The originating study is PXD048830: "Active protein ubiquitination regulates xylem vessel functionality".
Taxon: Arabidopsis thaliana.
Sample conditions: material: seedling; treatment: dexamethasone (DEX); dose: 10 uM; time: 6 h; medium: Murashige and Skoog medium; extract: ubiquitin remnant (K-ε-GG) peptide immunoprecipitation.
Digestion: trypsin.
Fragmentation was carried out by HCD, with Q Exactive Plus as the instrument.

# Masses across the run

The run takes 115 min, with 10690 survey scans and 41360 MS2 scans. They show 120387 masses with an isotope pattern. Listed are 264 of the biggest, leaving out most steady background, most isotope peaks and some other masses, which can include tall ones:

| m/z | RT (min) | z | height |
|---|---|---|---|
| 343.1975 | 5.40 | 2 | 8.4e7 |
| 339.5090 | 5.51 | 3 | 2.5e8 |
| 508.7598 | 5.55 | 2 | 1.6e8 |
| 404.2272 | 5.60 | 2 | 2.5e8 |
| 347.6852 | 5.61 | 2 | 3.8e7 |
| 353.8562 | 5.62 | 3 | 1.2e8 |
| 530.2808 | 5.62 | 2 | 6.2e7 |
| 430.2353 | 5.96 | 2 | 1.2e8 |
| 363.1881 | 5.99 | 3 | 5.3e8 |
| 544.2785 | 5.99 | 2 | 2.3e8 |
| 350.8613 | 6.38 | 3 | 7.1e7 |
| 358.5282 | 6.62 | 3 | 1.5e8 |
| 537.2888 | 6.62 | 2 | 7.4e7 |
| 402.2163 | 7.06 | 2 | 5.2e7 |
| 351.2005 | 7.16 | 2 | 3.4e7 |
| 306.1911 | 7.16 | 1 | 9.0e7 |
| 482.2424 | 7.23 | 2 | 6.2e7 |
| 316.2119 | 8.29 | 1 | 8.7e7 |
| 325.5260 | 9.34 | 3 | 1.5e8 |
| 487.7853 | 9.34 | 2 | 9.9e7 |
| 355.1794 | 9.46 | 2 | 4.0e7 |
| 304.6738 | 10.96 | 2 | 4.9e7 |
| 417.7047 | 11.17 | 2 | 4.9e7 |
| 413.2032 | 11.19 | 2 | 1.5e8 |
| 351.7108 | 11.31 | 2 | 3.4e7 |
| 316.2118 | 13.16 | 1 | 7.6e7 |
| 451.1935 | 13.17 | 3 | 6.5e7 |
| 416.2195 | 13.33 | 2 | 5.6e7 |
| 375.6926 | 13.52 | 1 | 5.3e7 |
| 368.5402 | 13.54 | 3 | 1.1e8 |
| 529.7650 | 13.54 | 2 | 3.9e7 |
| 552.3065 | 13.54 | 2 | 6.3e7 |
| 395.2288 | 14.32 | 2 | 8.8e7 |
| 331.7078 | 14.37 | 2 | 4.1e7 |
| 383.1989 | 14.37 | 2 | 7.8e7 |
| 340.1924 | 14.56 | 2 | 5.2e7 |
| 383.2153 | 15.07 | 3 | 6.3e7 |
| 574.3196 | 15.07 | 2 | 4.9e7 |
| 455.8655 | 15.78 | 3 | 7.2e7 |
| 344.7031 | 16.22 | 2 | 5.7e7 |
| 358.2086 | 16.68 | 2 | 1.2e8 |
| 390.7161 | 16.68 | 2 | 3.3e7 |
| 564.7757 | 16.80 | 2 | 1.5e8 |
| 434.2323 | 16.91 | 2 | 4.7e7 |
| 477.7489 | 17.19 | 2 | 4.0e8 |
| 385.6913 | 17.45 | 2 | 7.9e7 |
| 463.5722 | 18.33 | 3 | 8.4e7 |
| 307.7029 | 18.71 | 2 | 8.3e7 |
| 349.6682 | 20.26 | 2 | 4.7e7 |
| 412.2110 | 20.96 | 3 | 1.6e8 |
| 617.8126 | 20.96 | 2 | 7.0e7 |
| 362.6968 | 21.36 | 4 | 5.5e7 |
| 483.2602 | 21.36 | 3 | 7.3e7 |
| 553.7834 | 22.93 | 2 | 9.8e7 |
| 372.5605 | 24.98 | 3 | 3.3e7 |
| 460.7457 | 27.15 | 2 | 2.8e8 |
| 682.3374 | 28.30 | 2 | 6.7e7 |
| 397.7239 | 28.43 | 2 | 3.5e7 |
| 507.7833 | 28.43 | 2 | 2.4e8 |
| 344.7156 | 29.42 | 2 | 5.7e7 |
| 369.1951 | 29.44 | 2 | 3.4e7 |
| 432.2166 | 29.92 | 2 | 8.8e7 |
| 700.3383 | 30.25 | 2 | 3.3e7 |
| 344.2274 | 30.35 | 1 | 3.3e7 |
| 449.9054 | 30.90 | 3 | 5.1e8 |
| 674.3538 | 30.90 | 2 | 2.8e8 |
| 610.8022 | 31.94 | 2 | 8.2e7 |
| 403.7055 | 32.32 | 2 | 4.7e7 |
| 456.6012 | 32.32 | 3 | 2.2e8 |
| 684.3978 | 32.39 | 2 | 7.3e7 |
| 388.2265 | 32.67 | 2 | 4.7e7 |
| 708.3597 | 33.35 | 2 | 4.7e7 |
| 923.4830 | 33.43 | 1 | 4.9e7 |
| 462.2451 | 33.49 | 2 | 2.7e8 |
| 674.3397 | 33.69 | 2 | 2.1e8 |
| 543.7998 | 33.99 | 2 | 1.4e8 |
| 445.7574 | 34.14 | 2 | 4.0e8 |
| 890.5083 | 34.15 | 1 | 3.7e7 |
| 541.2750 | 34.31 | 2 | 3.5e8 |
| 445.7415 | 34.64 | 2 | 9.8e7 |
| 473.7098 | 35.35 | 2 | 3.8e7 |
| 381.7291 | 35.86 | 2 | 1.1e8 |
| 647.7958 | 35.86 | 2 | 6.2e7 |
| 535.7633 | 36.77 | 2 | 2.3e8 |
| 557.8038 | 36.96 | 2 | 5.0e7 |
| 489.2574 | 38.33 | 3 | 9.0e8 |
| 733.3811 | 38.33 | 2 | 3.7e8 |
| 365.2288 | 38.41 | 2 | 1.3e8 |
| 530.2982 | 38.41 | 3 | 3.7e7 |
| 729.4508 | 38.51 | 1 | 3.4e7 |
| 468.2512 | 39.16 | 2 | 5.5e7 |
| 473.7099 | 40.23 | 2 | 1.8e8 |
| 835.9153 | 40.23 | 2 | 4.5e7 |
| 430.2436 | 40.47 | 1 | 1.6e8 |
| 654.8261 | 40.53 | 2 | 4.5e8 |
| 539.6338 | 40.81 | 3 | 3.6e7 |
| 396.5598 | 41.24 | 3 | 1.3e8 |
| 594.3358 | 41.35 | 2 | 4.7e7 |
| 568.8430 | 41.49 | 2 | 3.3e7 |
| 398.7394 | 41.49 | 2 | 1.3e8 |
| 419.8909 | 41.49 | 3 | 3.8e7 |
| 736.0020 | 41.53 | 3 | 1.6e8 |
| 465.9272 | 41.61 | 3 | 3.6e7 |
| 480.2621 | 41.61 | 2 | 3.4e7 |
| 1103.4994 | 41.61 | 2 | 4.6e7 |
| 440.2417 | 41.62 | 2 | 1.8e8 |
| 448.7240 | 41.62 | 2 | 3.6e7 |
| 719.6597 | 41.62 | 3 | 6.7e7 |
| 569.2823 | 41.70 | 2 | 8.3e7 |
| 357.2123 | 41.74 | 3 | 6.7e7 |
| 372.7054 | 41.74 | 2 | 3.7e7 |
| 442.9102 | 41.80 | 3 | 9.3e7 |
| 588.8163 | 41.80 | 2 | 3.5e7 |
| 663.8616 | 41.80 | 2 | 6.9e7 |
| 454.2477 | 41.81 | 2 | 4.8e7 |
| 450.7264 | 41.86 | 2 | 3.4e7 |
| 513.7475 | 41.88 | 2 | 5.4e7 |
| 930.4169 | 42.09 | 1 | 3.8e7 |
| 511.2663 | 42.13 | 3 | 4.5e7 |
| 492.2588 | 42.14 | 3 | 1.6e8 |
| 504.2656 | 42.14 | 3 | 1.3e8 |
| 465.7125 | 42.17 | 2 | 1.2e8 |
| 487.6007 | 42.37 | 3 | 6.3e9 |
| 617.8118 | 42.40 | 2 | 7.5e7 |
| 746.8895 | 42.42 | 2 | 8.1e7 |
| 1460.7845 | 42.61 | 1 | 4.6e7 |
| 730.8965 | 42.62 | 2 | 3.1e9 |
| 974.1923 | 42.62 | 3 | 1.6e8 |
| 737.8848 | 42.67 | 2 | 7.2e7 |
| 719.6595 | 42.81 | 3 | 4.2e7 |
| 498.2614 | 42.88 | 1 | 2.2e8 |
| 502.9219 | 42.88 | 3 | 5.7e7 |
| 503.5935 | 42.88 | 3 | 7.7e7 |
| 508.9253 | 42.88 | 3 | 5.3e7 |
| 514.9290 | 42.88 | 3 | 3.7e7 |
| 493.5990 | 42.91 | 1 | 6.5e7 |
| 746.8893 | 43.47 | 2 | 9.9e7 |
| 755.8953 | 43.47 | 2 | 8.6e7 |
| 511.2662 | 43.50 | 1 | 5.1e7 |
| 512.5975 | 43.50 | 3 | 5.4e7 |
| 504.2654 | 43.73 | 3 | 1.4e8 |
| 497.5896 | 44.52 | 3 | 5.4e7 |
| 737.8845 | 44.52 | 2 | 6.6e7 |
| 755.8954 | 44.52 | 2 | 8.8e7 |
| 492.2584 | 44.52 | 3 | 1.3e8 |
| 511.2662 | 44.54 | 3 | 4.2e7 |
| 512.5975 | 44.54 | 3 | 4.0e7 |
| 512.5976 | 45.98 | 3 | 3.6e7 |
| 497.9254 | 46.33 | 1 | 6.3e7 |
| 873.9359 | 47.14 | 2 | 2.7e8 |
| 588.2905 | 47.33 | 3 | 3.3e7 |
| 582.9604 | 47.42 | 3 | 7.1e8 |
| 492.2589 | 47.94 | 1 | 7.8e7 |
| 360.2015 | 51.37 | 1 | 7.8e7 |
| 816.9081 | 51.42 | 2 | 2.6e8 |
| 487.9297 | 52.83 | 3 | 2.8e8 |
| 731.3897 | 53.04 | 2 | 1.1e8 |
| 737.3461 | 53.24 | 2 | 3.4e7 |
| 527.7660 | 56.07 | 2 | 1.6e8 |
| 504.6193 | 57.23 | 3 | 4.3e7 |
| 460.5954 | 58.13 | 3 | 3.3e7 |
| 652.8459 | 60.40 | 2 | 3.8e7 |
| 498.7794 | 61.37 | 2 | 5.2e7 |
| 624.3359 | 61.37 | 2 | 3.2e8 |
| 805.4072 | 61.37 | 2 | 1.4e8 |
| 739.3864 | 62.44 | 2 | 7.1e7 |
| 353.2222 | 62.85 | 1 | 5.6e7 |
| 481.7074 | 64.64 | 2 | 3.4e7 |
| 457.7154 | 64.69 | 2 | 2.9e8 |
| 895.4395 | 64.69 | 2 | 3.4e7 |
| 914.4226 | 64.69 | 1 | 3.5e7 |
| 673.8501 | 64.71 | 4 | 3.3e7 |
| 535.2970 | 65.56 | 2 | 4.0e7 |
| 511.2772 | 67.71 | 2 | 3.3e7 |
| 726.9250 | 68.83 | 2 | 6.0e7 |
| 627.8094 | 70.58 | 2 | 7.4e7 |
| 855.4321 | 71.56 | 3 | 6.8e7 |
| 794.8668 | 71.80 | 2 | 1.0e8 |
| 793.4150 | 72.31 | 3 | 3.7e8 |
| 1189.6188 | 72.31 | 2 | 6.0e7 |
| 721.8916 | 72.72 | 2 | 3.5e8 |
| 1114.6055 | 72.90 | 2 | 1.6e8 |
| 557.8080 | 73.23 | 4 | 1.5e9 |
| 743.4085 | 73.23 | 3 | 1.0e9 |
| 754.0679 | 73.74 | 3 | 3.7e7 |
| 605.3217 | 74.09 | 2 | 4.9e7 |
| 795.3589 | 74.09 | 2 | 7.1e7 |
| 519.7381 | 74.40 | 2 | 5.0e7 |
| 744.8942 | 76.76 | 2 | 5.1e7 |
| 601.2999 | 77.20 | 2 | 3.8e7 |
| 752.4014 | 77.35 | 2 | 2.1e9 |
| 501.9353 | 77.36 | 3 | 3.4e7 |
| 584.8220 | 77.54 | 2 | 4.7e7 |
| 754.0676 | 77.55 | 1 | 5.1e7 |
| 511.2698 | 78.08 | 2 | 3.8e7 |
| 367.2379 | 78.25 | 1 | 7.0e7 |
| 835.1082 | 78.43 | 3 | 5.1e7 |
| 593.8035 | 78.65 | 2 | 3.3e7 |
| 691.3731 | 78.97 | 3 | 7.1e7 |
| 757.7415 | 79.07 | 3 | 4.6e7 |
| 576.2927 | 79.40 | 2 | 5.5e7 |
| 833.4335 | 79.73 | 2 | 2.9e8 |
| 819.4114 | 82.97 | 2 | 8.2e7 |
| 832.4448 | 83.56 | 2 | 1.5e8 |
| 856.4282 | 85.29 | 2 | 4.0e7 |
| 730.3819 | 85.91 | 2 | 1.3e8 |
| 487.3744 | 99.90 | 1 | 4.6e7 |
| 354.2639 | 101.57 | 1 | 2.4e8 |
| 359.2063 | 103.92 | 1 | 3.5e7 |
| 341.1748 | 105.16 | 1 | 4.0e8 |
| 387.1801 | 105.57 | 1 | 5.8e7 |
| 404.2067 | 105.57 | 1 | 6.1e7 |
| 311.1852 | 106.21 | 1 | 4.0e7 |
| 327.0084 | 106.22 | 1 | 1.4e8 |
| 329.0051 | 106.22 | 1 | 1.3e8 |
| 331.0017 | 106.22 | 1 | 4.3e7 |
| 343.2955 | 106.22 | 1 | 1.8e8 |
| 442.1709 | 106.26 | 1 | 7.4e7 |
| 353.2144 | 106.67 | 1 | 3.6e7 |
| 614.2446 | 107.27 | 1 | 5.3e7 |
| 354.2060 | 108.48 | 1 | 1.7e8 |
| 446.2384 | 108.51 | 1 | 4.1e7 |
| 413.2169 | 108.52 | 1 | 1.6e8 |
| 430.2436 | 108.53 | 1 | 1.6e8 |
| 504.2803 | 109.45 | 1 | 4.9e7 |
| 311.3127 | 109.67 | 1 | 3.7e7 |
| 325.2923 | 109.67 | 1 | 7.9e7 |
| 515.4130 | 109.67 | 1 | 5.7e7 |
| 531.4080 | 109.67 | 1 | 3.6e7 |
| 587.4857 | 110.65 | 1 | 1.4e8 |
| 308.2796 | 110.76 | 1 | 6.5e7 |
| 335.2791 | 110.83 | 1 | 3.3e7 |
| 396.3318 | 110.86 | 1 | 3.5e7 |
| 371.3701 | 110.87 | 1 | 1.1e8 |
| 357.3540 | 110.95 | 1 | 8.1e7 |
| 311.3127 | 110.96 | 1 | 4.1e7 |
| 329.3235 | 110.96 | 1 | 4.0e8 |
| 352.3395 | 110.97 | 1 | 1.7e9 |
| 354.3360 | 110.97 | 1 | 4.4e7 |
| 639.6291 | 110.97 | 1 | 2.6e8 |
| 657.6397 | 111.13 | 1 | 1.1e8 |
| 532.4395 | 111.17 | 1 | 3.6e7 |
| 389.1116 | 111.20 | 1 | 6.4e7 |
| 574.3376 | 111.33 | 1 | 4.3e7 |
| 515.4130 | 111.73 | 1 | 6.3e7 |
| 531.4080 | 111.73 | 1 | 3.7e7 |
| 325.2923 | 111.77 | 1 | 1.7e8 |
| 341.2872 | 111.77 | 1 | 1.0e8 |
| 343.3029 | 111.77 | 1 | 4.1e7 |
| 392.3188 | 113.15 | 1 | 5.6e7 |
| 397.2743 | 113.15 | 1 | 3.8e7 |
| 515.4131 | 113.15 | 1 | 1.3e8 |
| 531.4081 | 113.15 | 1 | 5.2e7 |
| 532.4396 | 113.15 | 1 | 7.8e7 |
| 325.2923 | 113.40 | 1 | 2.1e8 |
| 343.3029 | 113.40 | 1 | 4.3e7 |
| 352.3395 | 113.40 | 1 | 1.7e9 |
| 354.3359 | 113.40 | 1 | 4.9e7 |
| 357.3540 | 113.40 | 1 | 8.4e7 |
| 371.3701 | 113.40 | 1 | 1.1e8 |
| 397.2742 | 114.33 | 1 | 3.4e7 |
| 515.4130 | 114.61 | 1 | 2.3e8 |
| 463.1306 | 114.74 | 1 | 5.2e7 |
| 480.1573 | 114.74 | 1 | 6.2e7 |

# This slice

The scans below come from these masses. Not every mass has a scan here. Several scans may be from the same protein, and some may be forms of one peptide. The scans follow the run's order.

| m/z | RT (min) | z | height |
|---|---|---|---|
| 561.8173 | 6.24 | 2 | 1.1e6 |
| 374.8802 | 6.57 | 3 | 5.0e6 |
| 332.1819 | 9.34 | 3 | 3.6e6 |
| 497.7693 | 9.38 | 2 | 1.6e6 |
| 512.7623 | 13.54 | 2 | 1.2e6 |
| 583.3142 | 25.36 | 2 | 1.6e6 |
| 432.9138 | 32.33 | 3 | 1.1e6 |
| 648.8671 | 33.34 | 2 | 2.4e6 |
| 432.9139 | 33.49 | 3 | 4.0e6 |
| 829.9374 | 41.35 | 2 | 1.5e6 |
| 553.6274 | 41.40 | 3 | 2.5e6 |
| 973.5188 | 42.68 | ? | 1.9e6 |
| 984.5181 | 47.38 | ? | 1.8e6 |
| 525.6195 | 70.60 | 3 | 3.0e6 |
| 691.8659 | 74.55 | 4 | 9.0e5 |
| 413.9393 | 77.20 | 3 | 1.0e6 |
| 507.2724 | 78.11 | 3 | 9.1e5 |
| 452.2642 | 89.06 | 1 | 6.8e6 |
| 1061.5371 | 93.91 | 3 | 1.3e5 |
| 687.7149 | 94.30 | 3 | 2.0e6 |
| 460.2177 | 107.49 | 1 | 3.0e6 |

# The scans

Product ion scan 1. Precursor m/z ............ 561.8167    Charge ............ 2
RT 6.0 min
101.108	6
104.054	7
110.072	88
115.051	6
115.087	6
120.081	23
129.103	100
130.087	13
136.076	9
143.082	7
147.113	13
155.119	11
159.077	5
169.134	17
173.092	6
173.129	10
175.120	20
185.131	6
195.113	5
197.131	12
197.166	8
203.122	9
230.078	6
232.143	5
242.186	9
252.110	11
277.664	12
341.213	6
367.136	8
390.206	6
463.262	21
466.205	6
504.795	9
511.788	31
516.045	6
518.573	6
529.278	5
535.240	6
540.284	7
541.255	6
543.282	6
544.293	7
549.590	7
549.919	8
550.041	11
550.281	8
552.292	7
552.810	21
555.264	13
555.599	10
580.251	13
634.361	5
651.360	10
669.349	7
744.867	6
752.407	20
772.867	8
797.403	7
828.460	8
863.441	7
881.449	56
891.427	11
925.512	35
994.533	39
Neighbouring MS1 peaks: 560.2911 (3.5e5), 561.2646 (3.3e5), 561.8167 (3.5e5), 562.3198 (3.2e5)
Fragment annotation: 101.108 a1 | 136.076 imm. Y | 175.120 y1 | 242.186 b2 | 552.810 prec-H2O^2 | 651.360 y4 | 752.407 y5 | 863.441 y6-H2O | 881.449 y6 | 994.533 y7
Proposed sequence: KLETAYK(gg)R
Reliability: 99%
Could also be: none close
From: Phospholipase A(1) LCAT3 (LCAT3, Q93V61)

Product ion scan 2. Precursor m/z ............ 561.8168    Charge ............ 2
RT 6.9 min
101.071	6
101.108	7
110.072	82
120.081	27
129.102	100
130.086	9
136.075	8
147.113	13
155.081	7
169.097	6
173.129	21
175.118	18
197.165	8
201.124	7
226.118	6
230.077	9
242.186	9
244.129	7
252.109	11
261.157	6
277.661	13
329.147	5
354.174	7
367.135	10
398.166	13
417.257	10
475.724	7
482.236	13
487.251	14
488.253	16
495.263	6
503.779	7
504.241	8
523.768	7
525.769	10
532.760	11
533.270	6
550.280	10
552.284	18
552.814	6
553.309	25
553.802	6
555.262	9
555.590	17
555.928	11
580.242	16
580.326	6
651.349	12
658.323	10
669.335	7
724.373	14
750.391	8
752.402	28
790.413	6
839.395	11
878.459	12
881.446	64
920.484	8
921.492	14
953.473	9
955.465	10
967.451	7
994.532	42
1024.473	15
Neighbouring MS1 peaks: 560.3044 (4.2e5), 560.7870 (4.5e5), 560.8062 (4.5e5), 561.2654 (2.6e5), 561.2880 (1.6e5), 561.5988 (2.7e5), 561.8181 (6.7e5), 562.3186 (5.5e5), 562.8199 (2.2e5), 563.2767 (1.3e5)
The same precursor as scan 1. The peaks in common include that scan's b2, y1, y4, y5, y6 and y7.
Fragment annotation: 101.108 a1 | 136.075 imm. Y | 175.118 y1 | 242.186 b2 | 417.257 y2 | 552.814 prec-H2O^2 | 553.309 prec-NH3^2 | 580.326 y3 | 651.349 y4 | 752.402 y5 | 881.446 y6 | 994.532 y7
Proposed sequence: KLETAYK(gg)R
Reliability: 99%
Could also be: none close
From: Phospholipase A(1) LCAT3 (LCAT3, Q93V61)

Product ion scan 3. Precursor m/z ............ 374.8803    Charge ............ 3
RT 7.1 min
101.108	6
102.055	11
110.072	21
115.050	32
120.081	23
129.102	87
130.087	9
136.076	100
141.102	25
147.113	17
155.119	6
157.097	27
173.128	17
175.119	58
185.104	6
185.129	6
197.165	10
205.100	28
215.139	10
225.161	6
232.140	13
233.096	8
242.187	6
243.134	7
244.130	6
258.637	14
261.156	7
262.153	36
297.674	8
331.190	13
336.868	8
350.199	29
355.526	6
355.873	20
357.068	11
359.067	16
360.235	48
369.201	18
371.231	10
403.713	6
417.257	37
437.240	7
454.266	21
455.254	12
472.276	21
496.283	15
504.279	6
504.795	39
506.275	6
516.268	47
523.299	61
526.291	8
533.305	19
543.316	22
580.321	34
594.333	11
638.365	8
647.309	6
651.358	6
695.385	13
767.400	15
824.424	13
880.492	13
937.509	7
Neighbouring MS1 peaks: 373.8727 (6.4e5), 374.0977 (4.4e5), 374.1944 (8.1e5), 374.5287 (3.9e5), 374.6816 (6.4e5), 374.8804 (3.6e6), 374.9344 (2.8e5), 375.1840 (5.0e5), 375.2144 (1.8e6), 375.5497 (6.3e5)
Same neutral mass as scan 2, in a different charge state and at about the same time. Recurring here: scan 2's b2, y1, y2, y3 and y4.
Fragment annotation: 101.108 a1 | 102.055 imm. E | 136.076 imm. Y | 175.119 y1 | 225.161 b2-NH3 | 242.187 b2 | 369.201 prec-NH3^3 | 371.231 b3 | 417.257 y2 | 454.266 b4-H2O | 455.254 b4-NH3 | 472.276 b4 | 526.291 b5-NH3 | 543.316 b5 | 580.321 y3 | 651.358 y4
Proposed sequence: KLETAYK(gg)R
Reliability: 99%
Could also be: none close
From: Phospholipase A(1) LCAT3 (LCAT3, Q93V61)

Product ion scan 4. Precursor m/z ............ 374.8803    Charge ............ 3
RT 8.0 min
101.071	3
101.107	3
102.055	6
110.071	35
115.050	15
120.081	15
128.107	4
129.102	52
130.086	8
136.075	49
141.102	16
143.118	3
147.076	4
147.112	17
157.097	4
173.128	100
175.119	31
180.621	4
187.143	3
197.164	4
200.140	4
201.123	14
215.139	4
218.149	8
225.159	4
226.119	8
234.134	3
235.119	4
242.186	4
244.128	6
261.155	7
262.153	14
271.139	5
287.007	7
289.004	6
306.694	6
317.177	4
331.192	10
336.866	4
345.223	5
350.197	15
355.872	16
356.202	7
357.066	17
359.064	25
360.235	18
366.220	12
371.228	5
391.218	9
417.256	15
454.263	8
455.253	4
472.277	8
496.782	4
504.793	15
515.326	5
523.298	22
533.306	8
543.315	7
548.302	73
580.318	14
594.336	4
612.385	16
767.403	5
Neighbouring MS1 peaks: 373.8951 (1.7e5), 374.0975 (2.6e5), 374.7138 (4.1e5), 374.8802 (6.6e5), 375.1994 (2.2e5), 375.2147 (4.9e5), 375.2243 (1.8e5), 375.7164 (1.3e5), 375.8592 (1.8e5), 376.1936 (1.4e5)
The same precursor as scan 3. Shared peaks include that scan's b2, b3, b4, b5, y1, y2 and y3.
Fragment annotation: 101.107 a1 | 102.055 imm. E | 136.075 imm. Y | 175.119 y1 | 225.159 b2-NH3 | 242.186 b2 | 371.228 b3 | 417.256 y2 | 454.263 b4-H2O | 455.253 b4-NH3 | 472.277 b4 | 543.315 b5 | 580.318 y3
Proposed sequence: KLETAYK(gg)R
Reliability: 99%
Could also be: none close
From: Phospholipase A(1) LCAT3 (LCAT3, Q93V61)

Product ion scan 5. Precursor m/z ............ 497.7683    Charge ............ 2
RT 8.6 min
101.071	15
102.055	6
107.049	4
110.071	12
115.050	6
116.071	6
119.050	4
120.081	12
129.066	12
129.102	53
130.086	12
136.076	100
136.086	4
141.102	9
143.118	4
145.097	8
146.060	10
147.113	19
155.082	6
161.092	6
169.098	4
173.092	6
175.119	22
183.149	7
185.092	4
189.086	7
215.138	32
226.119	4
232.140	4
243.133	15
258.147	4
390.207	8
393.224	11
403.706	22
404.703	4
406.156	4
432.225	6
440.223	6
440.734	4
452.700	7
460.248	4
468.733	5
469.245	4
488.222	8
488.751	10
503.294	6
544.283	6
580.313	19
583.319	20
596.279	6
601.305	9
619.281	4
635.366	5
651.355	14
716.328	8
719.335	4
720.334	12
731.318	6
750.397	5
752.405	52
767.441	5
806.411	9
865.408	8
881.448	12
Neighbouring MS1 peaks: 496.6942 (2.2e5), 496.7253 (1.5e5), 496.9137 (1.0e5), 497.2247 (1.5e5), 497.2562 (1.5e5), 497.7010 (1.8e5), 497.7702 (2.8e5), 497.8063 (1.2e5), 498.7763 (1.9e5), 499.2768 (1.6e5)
Compared with scan 1, this peptide measures about 128.10 Da lighter. Recurring here: that scan's y1, y4, y5 and y6.
Fragment annotation: 102.055 imm. E | 136.076 imm. Y | 175.119 y1 | 215.138 a2 | 243.133 b2 | 432.225 y6-H2O^2 | 580.313 y3 | 651.355 y4 | 752.405 y5 | 881.448 y6
Proposed sequence: LETAYK(gg)R
Reliability: 98%
Could also be: none close
From: Phospholipase A(1) LCAT3 (LCAT3, Q93V61)

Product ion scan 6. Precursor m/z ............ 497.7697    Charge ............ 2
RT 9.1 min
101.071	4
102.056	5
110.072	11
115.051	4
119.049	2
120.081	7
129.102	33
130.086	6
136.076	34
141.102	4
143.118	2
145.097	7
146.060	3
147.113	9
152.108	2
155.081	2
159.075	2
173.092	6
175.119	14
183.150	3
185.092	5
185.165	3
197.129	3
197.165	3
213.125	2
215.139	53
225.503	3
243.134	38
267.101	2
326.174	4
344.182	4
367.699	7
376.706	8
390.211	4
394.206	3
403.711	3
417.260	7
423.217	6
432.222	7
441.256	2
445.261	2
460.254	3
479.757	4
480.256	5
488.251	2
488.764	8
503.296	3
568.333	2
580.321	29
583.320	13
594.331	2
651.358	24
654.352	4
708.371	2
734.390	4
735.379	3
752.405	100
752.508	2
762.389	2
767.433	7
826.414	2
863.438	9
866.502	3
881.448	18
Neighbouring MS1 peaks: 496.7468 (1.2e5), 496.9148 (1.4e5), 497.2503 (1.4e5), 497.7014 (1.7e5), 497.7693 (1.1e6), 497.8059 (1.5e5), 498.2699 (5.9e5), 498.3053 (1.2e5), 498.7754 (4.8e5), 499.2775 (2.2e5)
The same precursor as scan 5. The peaks in common include scan 5's b2, y1, y3, y4, y5 and y6.
Fragment annotation: 102.056 imm. E | 136.076 imm. Y | 145.097 internal-TA-CO | 155.081 internal-TA-H2O | 173.092 internal-TA | 175.119 y1 | 215.139 a2 | 243.134 b2 | 326.174 b3-H2O | 344.182 b3 | 367.699 y5-H2O^2 | 376.706 y5^2 | 417.260 y2 | 432.222 y6-H2O^2 | 488.764 prec-H2O^2 | 580.321 y3 | 651.358 y4 | 734.390 y5-H2O | 735.379 y5-NH3 | 752.405 y5 | 863.438 y6-H2O | 881.448 y6
Proposed sequence: LETAYK(gg)R
Reliability: 99%
Could also be: none close
From: Phospholipase A(1) LCAT3 (LCAT3, Q93V61)

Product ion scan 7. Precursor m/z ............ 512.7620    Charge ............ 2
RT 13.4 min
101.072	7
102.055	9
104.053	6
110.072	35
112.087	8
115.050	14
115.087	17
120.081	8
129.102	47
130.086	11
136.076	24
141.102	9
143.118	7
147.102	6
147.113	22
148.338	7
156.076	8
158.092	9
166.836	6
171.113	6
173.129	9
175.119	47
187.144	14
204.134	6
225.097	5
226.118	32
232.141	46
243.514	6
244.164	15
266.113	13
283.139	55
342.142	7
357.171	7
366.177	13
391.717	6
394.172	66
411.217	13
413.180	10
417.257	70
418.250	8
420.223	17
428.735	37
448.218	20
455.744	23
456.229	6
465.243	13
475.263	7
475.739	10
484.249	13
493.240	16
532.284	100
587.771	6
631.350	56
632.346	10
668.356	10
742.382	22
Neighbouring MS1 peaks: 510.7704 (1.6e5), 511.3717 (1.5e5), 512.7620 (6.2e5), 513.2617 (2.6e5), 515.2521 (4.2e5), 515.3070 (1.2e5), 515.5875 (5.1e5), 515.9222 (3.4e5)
Fragment annotation: 101.072 imm. Q | 112.087 imm. R-NH3 | 158.092 y1-NH3 | 175.119 y1 | 226.118 internal-PQ | 266.113 b3 | 283.139 internal-GPQ | 366.177 a4 | 394.172 b4 | 417.257 y2 | 420.223 y6-NH3^2 | 428.735 y6^2 | 465.243 a5 | 493.240 b5 | 532.284 y3 | 631.350 y4 | 742.382 y5-NH3
Proposed sequence: (pyro)-QGPQVDK(gg)R
Reliability: 99%
Could also be: none close
From: Aldehyde dehydrogenase family 2 member C4 (ALDH2C4, Q56YU0)

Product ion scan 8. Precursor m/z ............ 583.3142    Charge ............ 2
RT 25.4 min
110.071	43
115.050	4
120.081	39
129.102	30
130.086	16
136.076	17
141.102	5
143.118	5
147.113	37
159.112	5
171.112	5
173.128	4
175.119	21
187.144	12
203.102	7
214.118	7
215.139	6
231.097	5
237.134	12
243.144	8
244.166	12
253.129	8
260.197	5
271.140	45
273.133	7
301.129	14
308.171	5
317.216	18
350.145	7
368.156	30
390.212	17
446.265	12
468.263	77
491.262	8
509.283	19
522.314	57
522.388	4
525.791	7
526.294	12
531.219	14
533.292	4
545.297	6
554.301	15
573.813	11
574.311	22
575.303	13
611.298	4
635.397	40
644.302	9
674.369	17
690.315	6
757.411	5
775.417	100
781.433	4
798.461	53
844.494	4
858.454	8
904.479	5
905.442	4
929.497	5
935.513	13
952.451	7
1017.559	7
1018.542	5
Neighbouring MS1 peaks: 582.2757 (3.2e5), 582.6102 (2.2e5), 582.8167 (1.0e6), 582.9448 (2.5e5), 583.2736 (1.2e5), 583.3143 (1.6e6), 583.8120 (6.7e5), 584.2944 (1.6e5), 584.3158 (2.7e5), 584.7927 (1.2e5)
Fragment annotation: 120.081 imm. F | 129.102 y1-H2O | 130.086 y1-NH3 | 147.113 y1 | 260.197 y2 | 317.216 y3 | 390.212 b2 | 446.265 y4 | 491.262 b3 | 509.283 y8^2 | 573.813 prec-H2O^2 | 574.311 prec-NH3^2 | 575.303 y5 | 674.369 y6 | 757.411 y7-H2O | 775.417 y7 | 905.442 b7 | 1017.559 y8
Proposed sequence: FK(gg)TVEEGIK at M+1
Reliability: 90%
Could also be: none close
From: Aldehyde dehydrogenase family 2 member C4 (ALDH2C4, Q56YU0)

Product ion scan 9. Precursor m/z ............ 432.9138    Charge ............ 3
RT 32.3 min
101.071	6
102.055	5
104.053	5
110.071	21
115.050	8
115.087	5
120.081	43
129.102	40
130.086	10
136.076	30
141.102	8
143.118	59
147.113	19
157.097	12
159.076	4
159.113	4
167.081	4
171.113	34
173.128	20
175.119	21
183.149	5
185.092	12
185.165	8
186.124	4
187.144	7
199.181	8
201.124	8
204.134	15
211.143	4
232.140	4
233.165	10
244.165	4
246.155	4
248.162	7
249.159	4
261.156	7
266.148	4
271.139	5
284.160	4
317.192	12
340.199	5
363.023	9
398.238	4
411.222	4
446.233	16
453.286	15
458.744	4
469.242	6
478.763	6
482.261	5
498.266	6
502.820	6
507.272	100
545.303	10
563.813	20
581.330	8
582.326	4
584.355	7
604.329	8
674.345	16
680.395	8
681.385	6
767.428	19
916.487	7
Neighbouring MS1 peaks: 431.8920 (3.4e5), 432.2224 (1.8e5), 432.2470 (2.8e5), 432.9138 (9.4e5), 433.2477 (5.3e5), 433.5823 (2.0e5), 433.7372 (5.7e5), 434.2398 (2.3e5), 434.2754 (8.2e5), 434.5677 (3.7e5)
Fragment annotation: 102.055 imm. E | 143.118 a2 | 171.113 b2 | 175.119 y1 | 246.155 y2 | 317.192 y3 | 446.233 y4 | 458.744 y7^2 | 469.242 internal-PK(gg)E | 482.261 b8-NH3^2 | 498.266 y8-H2O^2 | 507.272 y8^2 | 545.303 y5 | 563.813 y9^2 | 582.326 internal-LPK(gg)E | 674.345 y6 | 916.487 y7
Proposed sequence: AVLPK(gg)EVEAAR
Reliability: 99%
Could also be: none close
From: Phenylalanine ammonia-lyase 1 (PAL1, P35510) (or a close relative)

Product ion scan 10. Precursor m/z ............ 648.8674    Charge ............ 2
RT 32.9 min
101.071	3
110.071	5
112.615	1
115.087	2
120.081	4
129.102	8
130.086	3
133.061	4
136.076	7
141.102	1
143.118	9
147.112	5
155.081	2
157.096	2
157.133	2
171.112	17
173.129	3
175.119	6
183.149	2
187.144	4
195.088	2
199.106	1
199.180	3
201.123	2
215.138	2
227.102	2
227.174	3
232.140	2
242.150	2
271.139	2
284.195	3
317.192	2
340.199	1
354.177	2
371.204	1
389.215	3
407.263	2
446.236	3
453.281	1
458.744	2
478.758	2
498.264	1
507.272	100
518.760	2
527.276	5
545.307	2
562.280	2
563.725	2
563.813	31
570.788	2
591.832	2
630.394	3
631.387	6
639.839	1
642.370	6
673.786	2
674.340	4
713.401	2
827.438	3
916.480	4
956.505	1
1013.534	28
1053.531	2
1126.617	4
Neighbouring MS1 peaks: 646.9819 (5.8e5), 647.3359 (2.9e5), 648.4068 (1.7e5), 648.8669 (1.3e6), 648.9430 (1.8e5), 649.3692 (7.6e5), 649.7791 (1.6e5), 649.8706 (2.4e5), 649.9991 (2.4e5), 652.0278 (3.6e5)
The same neutral mass as scan 9, in a different charge state. Recurring here: that scan's y3, y4, y5, y6, y7, y7^2, y8^2 and y9^2.
Fragment annotation: 143.118 a2 | 171.112 b2 | 175.119 y1 | 284.195 b3 | 317.192 y3 | 340.199 internal-PK(gg) | 446.236 y4 | 453.281 internal-LPK(gg) | 458.744 y7^2 | 498.264 y8-H2O^2 | 507.272 y8^2 | 545.307 y5 | 563.813 y9^2 | 674.340 y6 | 916.480 y7 | 1013.534 y8 | 1126.617 y9
Proposed sequence: AVLPK(gg)EVEAAR
Reliability: 99%
Could also be: none close
From: Phenylalanine ammonia-lyase 1 (PAL1, P35510) (or a close relative)

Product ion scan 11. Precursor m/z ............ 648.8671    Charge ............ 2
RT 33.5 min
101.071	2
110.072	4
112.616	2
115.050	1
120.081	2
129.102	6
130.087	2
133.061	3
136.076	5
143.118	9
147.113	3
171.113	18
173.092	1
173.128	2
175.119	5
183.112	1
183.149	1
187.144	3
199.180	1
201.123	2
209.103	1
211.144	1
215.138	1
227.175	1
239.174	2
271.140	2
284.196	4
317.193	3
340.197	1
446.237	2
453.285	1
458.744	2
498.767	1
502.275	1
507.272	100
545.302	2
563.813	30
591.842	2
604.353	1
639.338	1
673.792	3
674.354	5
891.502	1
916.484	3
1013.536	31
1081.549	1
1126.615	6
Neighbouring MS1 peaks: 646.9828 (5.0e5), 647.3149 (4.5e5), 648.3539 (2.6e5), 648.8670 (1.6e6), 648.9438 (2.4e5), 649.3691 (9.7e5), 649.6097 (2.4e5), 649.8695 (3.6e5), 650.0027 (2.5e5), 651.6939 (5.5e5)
The same neutral mass as scan 9, at another charge. Shared peaks include that scan's y1, y3, y4, y5, y7, y7^2, y8^2 and y9^2.
Fragment annotation: 143.118 a2 | 171.113 b2 | 175.119 y1 | 183.149 internal-LP-CO | 211.144 internal-LP | 284.196 b3 | 317.193 y3 | 340.197 internal-PK(gg) | 446.237 y4 | 458.744 y7^2 | 507.272 y8^2 | 545.302 y5 | 563.813 y9^2 | 916.484 y7 | 1013.536 y8 | 1126.615 y9
Proposed sequence: AVLPK(gg)EVEAAR
Reliability: 99%
Could also be: none close
From: Phenylalanine ammonia-lyase 1 (PAL1, P35510) (or a close relative)

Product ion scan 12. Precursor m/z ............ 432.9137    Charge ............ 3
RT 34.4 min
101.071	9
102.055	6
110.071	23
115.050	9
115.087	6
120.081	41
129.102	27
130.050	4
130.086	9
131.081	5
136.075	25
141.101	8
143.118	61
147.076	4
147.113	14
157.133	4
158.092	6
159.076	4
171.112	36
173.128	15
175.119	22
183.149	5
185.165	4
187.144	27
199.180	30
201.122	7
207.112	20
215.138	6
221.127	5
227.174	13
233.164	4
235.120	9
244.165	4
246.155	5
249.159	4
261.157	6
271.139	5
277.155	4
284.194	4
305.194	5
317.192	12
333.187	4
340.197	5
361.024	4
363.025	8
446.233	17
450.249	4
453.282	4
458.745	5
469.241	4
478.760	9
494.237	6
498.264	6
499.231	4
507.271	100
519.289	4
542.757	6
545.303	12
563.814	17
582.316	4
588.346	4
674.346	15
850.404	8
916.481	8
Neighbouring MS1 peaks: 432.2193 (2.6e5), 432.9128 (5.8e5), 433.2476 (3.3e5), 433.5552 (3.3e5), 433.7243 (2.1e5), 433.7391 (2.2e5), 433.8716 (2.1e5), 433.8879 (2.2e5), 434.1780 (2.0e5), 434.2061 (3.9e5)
The same precursor as scan 9, but 2 min later. Recurring here: scan 9's y3, y4, y5, y6, y7, y7^2, y8^2 and y9^2.
Fragment annotation: 102.055 imm. E | 143.118 a2 | 158.092 y1-NH3 | 171.112 b2 | 175.119 y1 | 246.155 y2 | 284.194 b3 | 317.192 y3 | 340.197 internal-PK(gg) | 446.233 y4 | 453.282 internal-LPK(gg) | 458.745 y7^2 | 469.241 internal-PK(gg)E | 498.264 y8-H2O^2 | 507.271 y8^2 | 545.303 y5 | 563.814 y9^2 | 674.346 y6 | 916.481 y7
Proposed sequence: AVLPK(gg)EVEAAR
Reliability: 99%
Could also be: none close
From: Phenylalanine ammonia-lyase 1 (PAL1, P35510) (or a close relative)

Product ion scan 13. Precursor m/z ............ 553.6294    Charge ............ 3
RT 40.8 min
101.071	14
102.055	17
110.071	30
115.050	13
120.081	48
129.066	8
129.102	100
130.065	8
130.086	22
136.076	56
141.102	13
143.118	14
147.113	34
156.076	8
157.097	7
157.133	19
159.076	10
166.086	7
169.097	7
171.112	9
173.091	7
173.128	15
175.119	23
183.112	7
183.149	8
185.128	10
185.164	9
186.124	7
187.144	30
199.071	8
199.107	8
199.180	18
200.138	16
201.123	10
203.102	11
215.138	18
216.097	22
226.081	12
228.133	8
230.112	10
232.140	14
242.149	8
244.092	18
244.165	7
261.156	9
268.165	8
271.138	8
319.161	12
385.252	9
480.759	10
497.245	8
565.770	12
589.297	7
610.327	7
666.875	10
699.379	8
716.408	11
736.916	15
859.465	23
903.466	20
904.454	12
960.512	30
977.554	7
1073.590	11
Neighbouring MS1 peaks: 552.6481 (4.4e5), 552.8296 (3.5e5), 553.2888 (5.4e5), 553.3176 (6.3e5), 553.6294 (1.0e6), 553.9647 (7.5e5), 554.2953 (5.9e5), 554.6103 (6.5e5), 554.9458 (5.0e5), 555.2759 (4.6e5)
Fragment annotation: 102.055 imm. E | 129.102 y1-H2O | 130.086 y1-NH3 | 147.113 y1 | 216.097 a2 | 226.081 b2-H2O | 230.112 internal-GAT | 242.149 internal-AIG | 244.092 b2 | 319.161 y3 | 480.759 y9^2 | 859.465 y8 | 960.512 y9 | 1073.590 y10
Proposed sequence: NEGATLLTGGK(gg)AIGDK
Reliability: 90%
Could also be: none close
From: Aldehyde dehydrogenase family 2 member C4 (ALDH2C4, Q56YU0)

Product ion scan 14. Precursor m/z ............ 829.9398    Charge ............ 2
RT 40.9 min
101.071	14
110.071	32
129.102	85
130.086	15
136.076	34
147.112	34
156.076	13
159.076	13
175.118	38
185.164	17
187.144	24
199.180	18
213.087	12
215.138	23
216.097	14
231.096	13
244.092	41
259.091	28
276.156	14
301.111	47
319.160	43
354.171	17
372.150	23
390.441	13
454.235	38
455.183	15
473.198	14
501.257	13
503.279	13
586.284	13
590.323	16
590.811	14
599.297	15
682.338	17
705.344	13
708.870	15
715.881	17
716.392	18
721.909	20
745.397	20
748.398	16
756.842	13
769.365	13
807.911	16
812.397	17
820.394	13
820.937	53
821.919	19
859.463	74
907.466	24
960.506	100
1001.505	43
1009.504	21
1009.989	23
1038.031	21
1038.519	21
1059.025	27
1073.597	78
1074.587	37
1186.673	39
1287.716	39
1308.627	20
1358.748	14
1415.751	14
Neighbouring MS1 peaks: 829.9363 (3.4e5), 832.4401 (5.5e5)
The same neutral mass as scan 13, at another charge and at about the same time. The peaks in common include that scan's b2, y1, y3, y8, y9 and y10.
Fragment annotation: 129.102 y1-H2O | 130.086 y1-NH3 | 147.112 y1 | 159.076 internal-TG | 187.144 internal-TL-CO | 215.138 internal-TL | 216.097 a2 | 244.092 b2 | 301.111 b3 | 319.160 y3 | 372.150 b4 | 455.183 b5-H2O | 473.198 b5 | 503.279 y5 | 586.284 b6 | 682.338 b7-NH3 | 820.937 prec-H2O^2 | 859.463 y8 | 960.506 y9 | 1073.597 y10 | 1186.673 y11 | 1287.716 y12 | 1358.748 y13
Proposed sequence: NEGATLLTGGK(gg)AIGDK
Reliability: 99%
Could also be: none close
From: Aldehyde dehydrogenase family 2 member C4 (ALDH2C4, Q56YU0)

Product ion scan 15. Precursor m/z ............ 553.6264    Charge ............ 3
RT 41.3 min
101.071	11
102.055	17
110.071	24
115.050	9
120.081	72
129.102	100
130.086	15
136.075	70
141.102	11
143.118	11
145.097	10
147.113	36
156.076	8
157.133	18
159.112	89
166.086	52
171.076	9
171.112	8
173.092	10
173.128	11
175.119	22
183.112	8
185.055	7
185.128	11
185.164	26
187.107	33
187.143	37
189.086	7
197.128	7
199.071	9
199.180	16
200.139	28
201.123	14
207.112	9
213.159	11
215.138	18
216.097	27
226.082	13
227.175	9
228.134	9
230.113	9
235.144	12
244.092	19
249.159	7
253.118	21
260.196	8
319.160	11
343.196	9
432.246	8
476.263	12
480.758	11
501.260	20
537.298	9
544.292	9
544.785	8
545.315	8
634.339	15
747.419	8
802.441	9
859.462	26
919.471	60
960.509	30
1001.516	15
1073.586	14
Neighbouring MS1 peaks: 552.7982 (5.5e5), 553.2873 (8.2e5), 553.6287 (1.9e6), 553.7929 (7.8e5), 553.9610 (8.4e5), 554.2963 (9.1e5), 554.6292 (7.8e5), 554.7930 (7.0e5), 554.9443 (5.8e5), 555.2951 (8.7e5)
The same neutral mass as scan 14, at another charge and at about the same time. Recurring here: that scan's b2, y1, y3, y8, y9 and y10.
Fragment annotation: 102.055 imm. E | 129.102 y1-H2O | 130.086 y1-NH3 | 147.113 y1 | 216.097 a2 | 226.082 b2-H2O | 244.092 b2 | 319.160 y3 | 432.246 y4 | 480.758 y9^2 | 537.298 y10^2 | 802.441 y7 | 859.462 y8 | 960.509 y9 | 1073.586 y10
Proposed sequence: NEGATLLTGGK(gg)AIGDK
Reliability: 99%
Could also be: none close
From: Aldehyde dehydrogenase family 2 member C4 (ALDH2C4, Q56YU0)

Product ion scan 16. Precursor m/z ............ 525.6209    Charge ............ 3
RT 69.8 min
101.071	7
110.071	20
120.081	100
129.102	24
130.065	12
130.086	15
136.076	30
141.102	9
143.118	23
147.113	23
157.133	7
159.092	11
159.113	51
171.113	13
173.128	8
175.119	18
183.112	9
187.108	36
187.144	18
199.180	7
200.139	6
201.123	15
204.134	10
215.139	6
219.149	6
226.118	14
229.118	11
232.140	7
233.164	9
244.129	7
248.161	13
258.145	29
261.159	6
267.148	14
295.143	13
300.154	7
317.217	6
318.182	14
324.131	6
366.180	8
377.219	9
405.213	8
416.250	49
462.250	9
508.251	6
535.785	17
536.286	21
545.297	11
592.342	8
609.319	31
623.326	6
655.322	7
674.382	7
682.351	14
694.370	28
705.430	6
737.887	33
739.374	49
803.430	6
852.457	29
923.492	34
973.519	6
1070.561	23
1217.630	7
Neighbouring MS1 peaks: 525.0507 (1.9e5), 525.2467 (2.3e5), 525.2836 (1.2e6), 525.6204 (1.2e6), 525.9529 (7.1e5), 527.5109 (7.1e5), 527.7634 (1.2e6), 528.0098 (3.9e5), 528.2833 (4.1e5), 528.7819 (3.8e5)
Fragment annotation: 110.071 imm. H | 120.081 imm. F | 129.102 y1-H2O | 130.086 y1-NH3 | 143.118 internal-GL-CO | 147.113 y1 | 159.113 a2 | 171.113 internal-GL | 187.108 b2 | 226.118 b3-H2O | 233.164 internal-LF-CO | 244.129 b3 | 248.161 y2 | 258.145 internal-SGL | 261.159 internal-LF | 267.148 internal-FF-CO | 295.143 internal-FF | 318.182 internal-GLF | 324.131 internal-GHE | 366.180 internal-FFA | 405.213 internal-SGLF | 416.250 y4 | 462.250 y9^2 | 535.785 y10^2 | 536.286 y10^2 isotope | 545.297 y5 | 609.319 y11^2 | 682.351 y6 | 694.370 y13^2 | 737.887 y14^2 | 739.374 y7 | 852.457 y8 | 923.492 y9 | 1070.561 y10 | 1217.630 y11
Proposed sequence: VSGLFFAIGHEPATK at M+1
Reliability: 90%
Could also be: none close
From: Thioredoxin reductase 1, mitochondrial (NTR1, Q39243) (or a close relative)
Probably mixed in: LDAVDGGK(gg)LFQLGK (3+), giving 204.134 y2 | 229.118 b2 | 300.154 b3 | 317.217 y3 | 592.342 y5 | 705.430 y6

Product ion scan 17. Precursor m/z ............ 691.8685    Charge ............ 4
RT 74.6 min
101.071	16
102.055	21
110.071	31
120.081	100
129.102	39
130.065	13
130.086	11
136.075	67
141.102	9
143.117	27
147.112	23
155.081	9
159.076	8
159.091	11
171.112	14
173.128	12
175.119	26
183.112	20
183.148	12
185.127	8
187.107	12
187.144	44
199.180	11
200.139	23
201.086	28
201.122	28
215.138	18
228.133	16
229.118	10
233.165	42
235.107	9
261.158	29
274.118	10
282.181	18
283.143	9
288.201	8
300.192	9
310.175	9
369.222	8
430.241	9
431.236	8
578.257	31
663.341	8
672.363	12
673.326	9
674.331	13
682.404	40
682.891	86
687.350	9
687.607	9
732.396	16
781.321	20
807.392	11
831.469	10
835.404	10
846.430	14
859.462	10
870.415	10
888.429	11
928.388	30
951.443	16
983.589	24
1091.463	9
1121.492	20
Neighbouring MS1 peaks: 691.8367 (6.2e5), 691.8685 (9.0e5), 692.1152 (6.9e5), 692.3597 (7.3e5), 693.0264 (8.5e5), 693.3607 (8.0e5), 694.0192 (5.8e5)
Fragment annotation: 101.071 a1 | 102.055 imm. E | 110.071 imm. H | 120.081 imm. F | 129.102 y1-H2O | 130.086 y1-NH3 | 147.112 y1 | 200.139 a2 | 228.133 b2 | 430.241 b8-NH3^2 | 431.236 y3 | 687.350 prec-H2O^4 | 687.607 prec-NH3^4 | 732.396 y6 | 831.469 y7 | 846.430 y22^3 | 859.462 b8-NH3 | 888.429 y15^2
Proposed sequence: QVIVDHALIN(deam)GESEK(gg)NAVTSIFHK
Reliability: 35%
Could also be: QVIVDHALINGESEK(gg)NAVTSIFHK at M+1 (35%); another sequence or form (30%)
A deamidated peptide is hard to tell from a heavier isotope of the unmodified one.
From: Phenylalanine ammonia-lyase 1 (PAL1, P35510), if the peptide is right

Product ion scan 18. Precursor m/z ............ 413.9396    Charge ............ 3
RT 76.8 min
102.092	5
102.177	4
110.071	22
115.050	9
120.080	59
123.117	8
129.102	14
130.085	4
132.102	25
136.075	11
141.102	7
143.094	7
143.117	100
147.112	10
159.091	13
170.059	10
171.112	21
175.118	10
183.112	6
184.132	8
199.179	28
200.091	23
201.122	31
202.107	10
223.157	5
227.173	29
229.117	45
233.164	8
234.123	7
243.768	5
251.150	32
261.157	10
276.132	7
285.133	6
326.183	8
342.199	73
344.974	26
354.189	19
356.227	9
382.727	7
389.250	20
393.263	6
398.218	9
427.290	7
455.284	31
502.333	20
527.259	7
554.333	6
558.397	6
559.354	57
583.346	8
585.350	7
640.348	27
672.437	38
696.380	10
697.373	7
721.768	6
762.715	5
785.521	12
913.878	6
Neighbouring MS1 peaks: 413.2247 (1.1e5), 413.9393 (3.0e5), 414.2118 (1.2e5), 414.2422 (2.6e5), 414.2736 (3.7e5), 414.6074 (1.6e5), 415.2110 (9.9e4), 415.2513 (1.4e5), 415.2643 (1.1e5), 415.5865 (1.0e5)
Fragment annotation: 129.102 y1-H2O | 130.085 y1-NH3 | 147.112 y1 | 201.122 a2 | 229.117 b2 | 342.199 b3 | 389.250 y2 | 393.263 y6^2 | 427.290 a4 | 455.284 b4 | 502.333 y3 | 559.354 y4 | 672.437 y5 | 785.521 y6
Proposed sequence: IDLLILGLK(gg)K
Reliability: 99%
Could also be: none close
From: Phospholipase A(1) LCAT3 (LCAT3, Q93V61)

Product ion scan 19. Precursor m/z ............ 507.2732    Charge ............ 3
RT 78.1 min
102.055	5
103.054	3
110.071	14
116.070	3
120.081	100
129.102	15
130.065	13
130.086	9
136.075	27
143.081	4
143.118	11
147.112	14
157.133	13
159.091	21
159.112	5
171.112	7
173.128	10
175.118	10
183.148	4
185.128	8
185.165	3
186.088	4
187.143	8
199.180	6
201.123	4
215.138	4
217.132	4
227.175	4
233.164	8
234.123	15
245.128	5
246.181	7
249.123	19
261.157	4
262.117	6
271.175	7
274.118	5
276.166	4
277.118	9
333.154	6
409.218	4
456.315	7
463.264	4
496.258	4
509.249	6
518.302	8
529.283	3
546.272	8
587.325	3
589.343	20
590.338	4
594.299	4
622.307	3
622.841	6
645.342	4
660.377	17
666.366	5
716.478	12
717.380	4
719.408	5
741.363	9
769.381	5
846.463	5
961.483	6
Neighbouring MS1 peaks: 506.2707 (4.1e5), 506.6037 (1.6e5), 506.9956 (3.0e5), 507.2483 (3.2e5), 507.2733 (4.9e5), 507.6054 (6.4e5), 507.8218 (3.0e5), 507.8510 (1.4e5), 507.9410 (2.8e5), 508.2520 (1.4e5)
Fragment annotation: 120.081 imm. F | 159.091 imm. W | 175.118 y1 | 234.123 a2 | 262.117 b2 | 276.166 y2 | 333.154 b3 | 518.302 y3 | 589.343 y4 | 660.377 y5 | 846.463 y6 | 961.483 y7
Proposed sequence: NFAILDWAAK(gg)TR
Reliability: 99%
Could also be: none close
From: Phospholipase A(1) LCAT3 (LCAT3, Q93V61)

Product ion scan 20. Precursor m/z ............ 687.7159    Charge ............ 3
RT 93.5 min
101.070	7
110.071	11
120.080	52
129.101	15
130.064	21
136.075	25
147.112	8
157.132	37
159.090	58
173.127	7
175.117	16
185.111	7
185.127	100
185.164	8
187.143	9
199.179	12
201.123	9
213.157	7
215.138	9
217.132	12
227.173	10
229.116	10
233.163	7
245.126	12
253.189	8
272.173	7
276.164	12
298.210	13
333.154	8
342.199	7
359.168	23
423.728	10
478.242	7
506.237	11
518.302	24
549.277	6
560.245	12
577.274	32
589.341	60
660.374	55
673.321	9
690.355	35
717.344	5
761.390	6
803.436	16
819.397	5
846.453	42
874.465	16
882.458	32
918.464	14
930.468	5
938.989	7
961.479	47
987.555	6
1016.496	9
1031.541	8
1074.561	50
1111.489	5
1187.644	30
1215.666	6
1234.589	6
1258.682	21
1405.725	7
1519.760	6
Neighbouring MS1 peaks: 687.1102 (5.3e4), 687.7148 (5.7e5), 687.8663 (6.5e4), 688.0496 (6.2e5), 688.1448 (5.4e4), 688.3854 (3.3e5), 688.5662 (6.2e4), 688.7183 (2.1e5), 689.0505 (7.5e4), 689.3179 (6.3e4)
Against scan 19, the neutral mass is about 541.33 Da heavier. The peaks in common include that scan's y1, y2, y3, y4, y5, y6 and y7. Moved by the same mass: scan 19's b2 to 803.436 (b7 here), b3 to 874.465 (b8 here).
Fragment annotation: 120.080 imm. F | 157.132 a2 | 159.090 imm. W | 175.117 y1 | 185.127 b2 | 199.179 internal-IL-CO | 201.123 internal-LD-CO | 217.132 internal-PF-CO | 227.173 internal-IL | 229.116 internal-LD | 245.126 internal-PF | 276.164 y2 | 298.210 b3 | 333.154 internal-NFA | 342.199 internal-ILD | 359.168 internal-PFN | 423.728 y6^2 | 506.237 internal-PFNF | 518.302 y3 | 577.274 internal-PFNFA | 589.341 y4 | 660.374 y5 | 690.355 internal-PFNFAI | 803.436 b7 | 846.453 y6 | 874.465 b8 | 882.458 y14^2 | 938.989 y15^2 | 961.479 y7 | 987.555 b9 | 1074.561 y8 | 1187.644 y9 | 1215.666 b11 | 1258.682 y10
Proposed sequence: IALPFNFAILDWAAK(gg)TR
Reliability: 99%
Could also be: none close
From: Phospholipase A(1) LCAT3 (LCAT3, Q93V61)

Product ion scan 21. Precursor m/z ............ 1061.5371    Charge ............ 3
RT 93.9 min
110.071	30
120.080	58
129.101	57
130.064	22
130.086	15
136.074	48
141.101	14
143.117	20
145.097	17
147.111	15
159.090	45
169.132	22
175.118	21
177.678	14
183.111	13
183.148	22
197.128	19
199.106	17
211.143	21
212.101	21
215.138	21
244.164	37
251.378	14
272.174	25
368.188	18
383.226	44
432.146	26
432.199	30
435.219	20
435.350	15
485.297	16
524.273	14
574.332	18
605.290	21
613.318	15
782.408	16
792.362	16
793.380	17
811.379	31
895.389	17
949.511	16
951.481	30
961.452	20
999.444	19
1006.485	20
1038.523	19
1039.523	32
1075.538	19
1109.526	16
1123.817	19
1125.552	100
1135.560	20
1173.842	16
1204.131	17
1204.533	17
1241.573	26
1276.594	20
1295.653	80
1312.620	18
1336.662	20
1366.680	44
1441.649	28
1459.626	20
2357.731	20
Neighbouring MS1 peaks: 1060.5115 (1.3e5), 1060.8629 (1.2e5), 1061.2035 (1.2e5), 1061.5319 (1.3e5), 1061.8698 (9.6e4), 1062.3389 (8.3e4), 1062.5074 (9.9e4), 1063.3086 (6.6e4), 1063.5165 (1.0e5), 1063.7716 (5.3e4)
Fragment annotation: 120.080 imm. F | 129.101 y1-H2O | 130.086 y1-NH3 | 145.097 a2 | 147.111 y1 | 212.101 b3-H2O | 244.164 y2 | 485.297 y4 | 574.332 internal-AFK(gg)L | 793.380 b9-H2O | 811.379 b9 | 951.481 y8 | 1038.523 y9 | 1039.523 y9 isotope | 1125.552 y10 | 1135.560 b23-NH3^2 | 1241.573 b13 | 1295.653 y12 | 1312.620 b14 | 1366.680 y13 | 1441.649 b15-H2O
Proposed sequence: ATGPNGEALTAEEAFK(gg)LAGISSGFFDLQPK at M+2
Reliability: 90%
Could also be: none close
From: Phenylalanine ammonia-lyase 1 (PAL1, P35510)

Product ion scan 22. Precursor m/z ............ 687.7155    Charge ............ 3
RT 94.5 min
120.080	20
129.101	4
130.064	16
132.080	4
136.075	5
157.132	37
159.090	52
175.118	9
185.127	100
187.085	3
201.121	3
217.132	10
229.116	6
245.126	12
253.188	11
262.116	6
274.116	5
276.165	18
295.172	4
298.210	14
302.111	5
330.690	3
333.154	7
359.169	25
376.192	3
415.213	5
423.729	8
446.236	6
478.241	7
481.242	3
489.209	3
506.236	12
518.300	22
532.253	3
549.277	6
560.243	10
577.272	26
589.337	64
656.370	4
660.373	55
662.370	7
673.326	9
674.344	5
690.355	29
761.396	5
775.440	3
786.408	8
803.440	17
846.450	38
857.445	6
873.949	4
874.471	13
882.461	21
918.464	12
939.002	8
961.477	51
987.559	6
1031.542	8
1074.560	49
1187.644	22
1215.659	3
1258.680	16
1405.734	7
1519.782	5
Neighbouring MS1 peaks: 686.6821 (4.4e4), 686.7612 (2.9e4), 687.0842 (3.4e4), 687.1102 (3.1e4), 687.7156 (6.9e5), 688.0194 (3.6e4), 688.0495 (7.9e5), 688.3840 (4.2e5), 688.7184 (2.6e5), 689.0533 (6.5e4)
Same precursor as scan 20. The peaks in common include scan 20's y6, y6^2, y7, y8, y9, y10, y14^2 and y15^2.
Fragment annotation: 120.080 imm. F | 157.132 a2 | 159.090 imm. W | 175.118 y1 | 185.127 b2 | 201.121 internal-LD-CO | 217.132 internal-PF-CO | 229.116 internal-LD | 245.126 internal-PF | 262.116 internal-FN | 274.116 internal-DW-CO | 276.165 y2 | 295.172 y4^2 | 298.210 b3 | 302.111 internal-DW | 330.690 y5^2 | 333.154 internal-NFA | 359.169 internal-PFN | 415.213 y6-NH3^2 | 423.729 y6^2 | 446.236 internal-NFAI | 481.242 y7^2 | 506.236 internal-PFNF | 518.300 y3 | 577.272 internal-PFNFA | 589.337 y4 | 656.370 b6 | 660.373 y5 | 690.355 internal-PFNFAI | 775.440 a7 | 786.408 b7-NH3 | 803.440 b7 | 846.450 y6 | 857.445 b8-NH3 | 873.949 y14-NH3^2 | 874.471 b8 | 882.461 y14^2 | 939.002 y15^2 | 961.477 y7 | 987.559 b9 | 1074.560 y8 | 1187.644 y9 | 1215.659 b11 | 1258.680 y10 | 1519.782 y12
Proposed sequence: IALPFNFAILDWAAK(gg)TR
Reliability: 99%
Could also be: none close
From: Phospholipase A(1) LCAT3 (LCAT3, Q93V61)

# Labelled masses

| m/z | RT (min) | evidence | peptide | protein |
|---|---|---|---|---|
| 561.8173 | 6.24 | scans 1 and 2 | KLETAYK(gg)R | LCAT3 |
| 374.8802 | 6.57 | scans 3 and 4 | KLETAYK(gg)R | LCAT3 |
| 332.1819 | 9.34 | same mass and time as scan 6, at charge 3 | LETAYK(gg)R | LCAT3 |
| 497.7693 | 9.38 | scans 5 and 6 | LETAYK(gg)R | LCAT3 |
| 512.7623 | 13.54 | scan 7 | (pyro)-QGPQVDK(gg)R | ALDH2C4 |
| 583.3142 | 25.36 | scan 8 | FK(gg)TVEEGIK at M+1 | ALDH2C4 |
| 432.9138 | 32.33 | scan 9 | AVLPK(gg)EVEAAR | PAL1 (or a close relative) |
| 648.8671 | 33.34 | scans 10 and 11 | AVLPK(gg)EVEAAR | PAL1 (or a close relative) |
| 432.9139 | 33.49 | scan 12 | AVLPK(gg)EVEAAR | PAL1 (or a close relative) |
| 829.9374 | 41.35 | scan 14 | NEGATLLTGGK(gg)AIGDK | ALDH2C4 |
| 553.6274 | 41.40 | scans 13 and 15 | NEGATLLTGGK(gg)AIGDK | ALDH2C4 |
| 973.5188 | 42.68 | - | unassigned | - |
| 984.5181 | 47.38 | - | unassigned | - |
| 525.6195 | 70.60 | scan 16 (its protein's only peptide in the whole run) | VSGLFFAIGHEPATK at M+1 | NTR1 (or a close relative) (rests on one peptide) |
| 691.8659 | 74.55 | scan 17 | QVIVDHALIN(deam)GESEK(gg)NAVTSIFHK (only a guess) | PAL1, if the peptide is right |
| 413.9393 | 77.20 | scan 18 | IDLLILGLK(gg)K | LCAT3 |
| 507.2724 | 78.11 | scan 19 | NFAILDWAAK(gg)TR | LCAT3 |
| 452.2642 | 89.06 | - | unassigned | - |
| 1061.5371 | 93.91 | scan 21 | ATGPNGEALTAEEAFK(gg)LAGISSGFFDLQPK at M+2 | PAL1 |
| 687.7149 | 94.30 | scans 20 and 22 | IALPFNFAILDWAAK(gg)TR | LCAT3 |
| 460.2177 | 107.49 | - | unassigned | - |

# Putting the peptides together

- Scans 1, 2, 3, 4, 5, 6, 18, 19, 20 and 22: 5 peptides of Phospholipase A(1) LCAT3 (LCAT3, Q93V61). These scans cover residues 148-165 and 312-328 of its 447 residues.
- Scans 7, 8, 13, 14 and 15: 3 peptides of Aldehyde dehydrogenase family 2 member C4 (ALDH2C4, Q56YU0). These scans cover residues 341-348, 362-377 and 410-418 of its 501 residues.
- Scans 9, 10, 11, 12 and 21: 2 peptides of Phenylalanine ammonia-lyase 1 (PAL1, P35510). These scans cover residues 233-262 and 637-647 of its 725 residues. 1 of the peptides could also come from a close relative. Scan 17 may belong here too.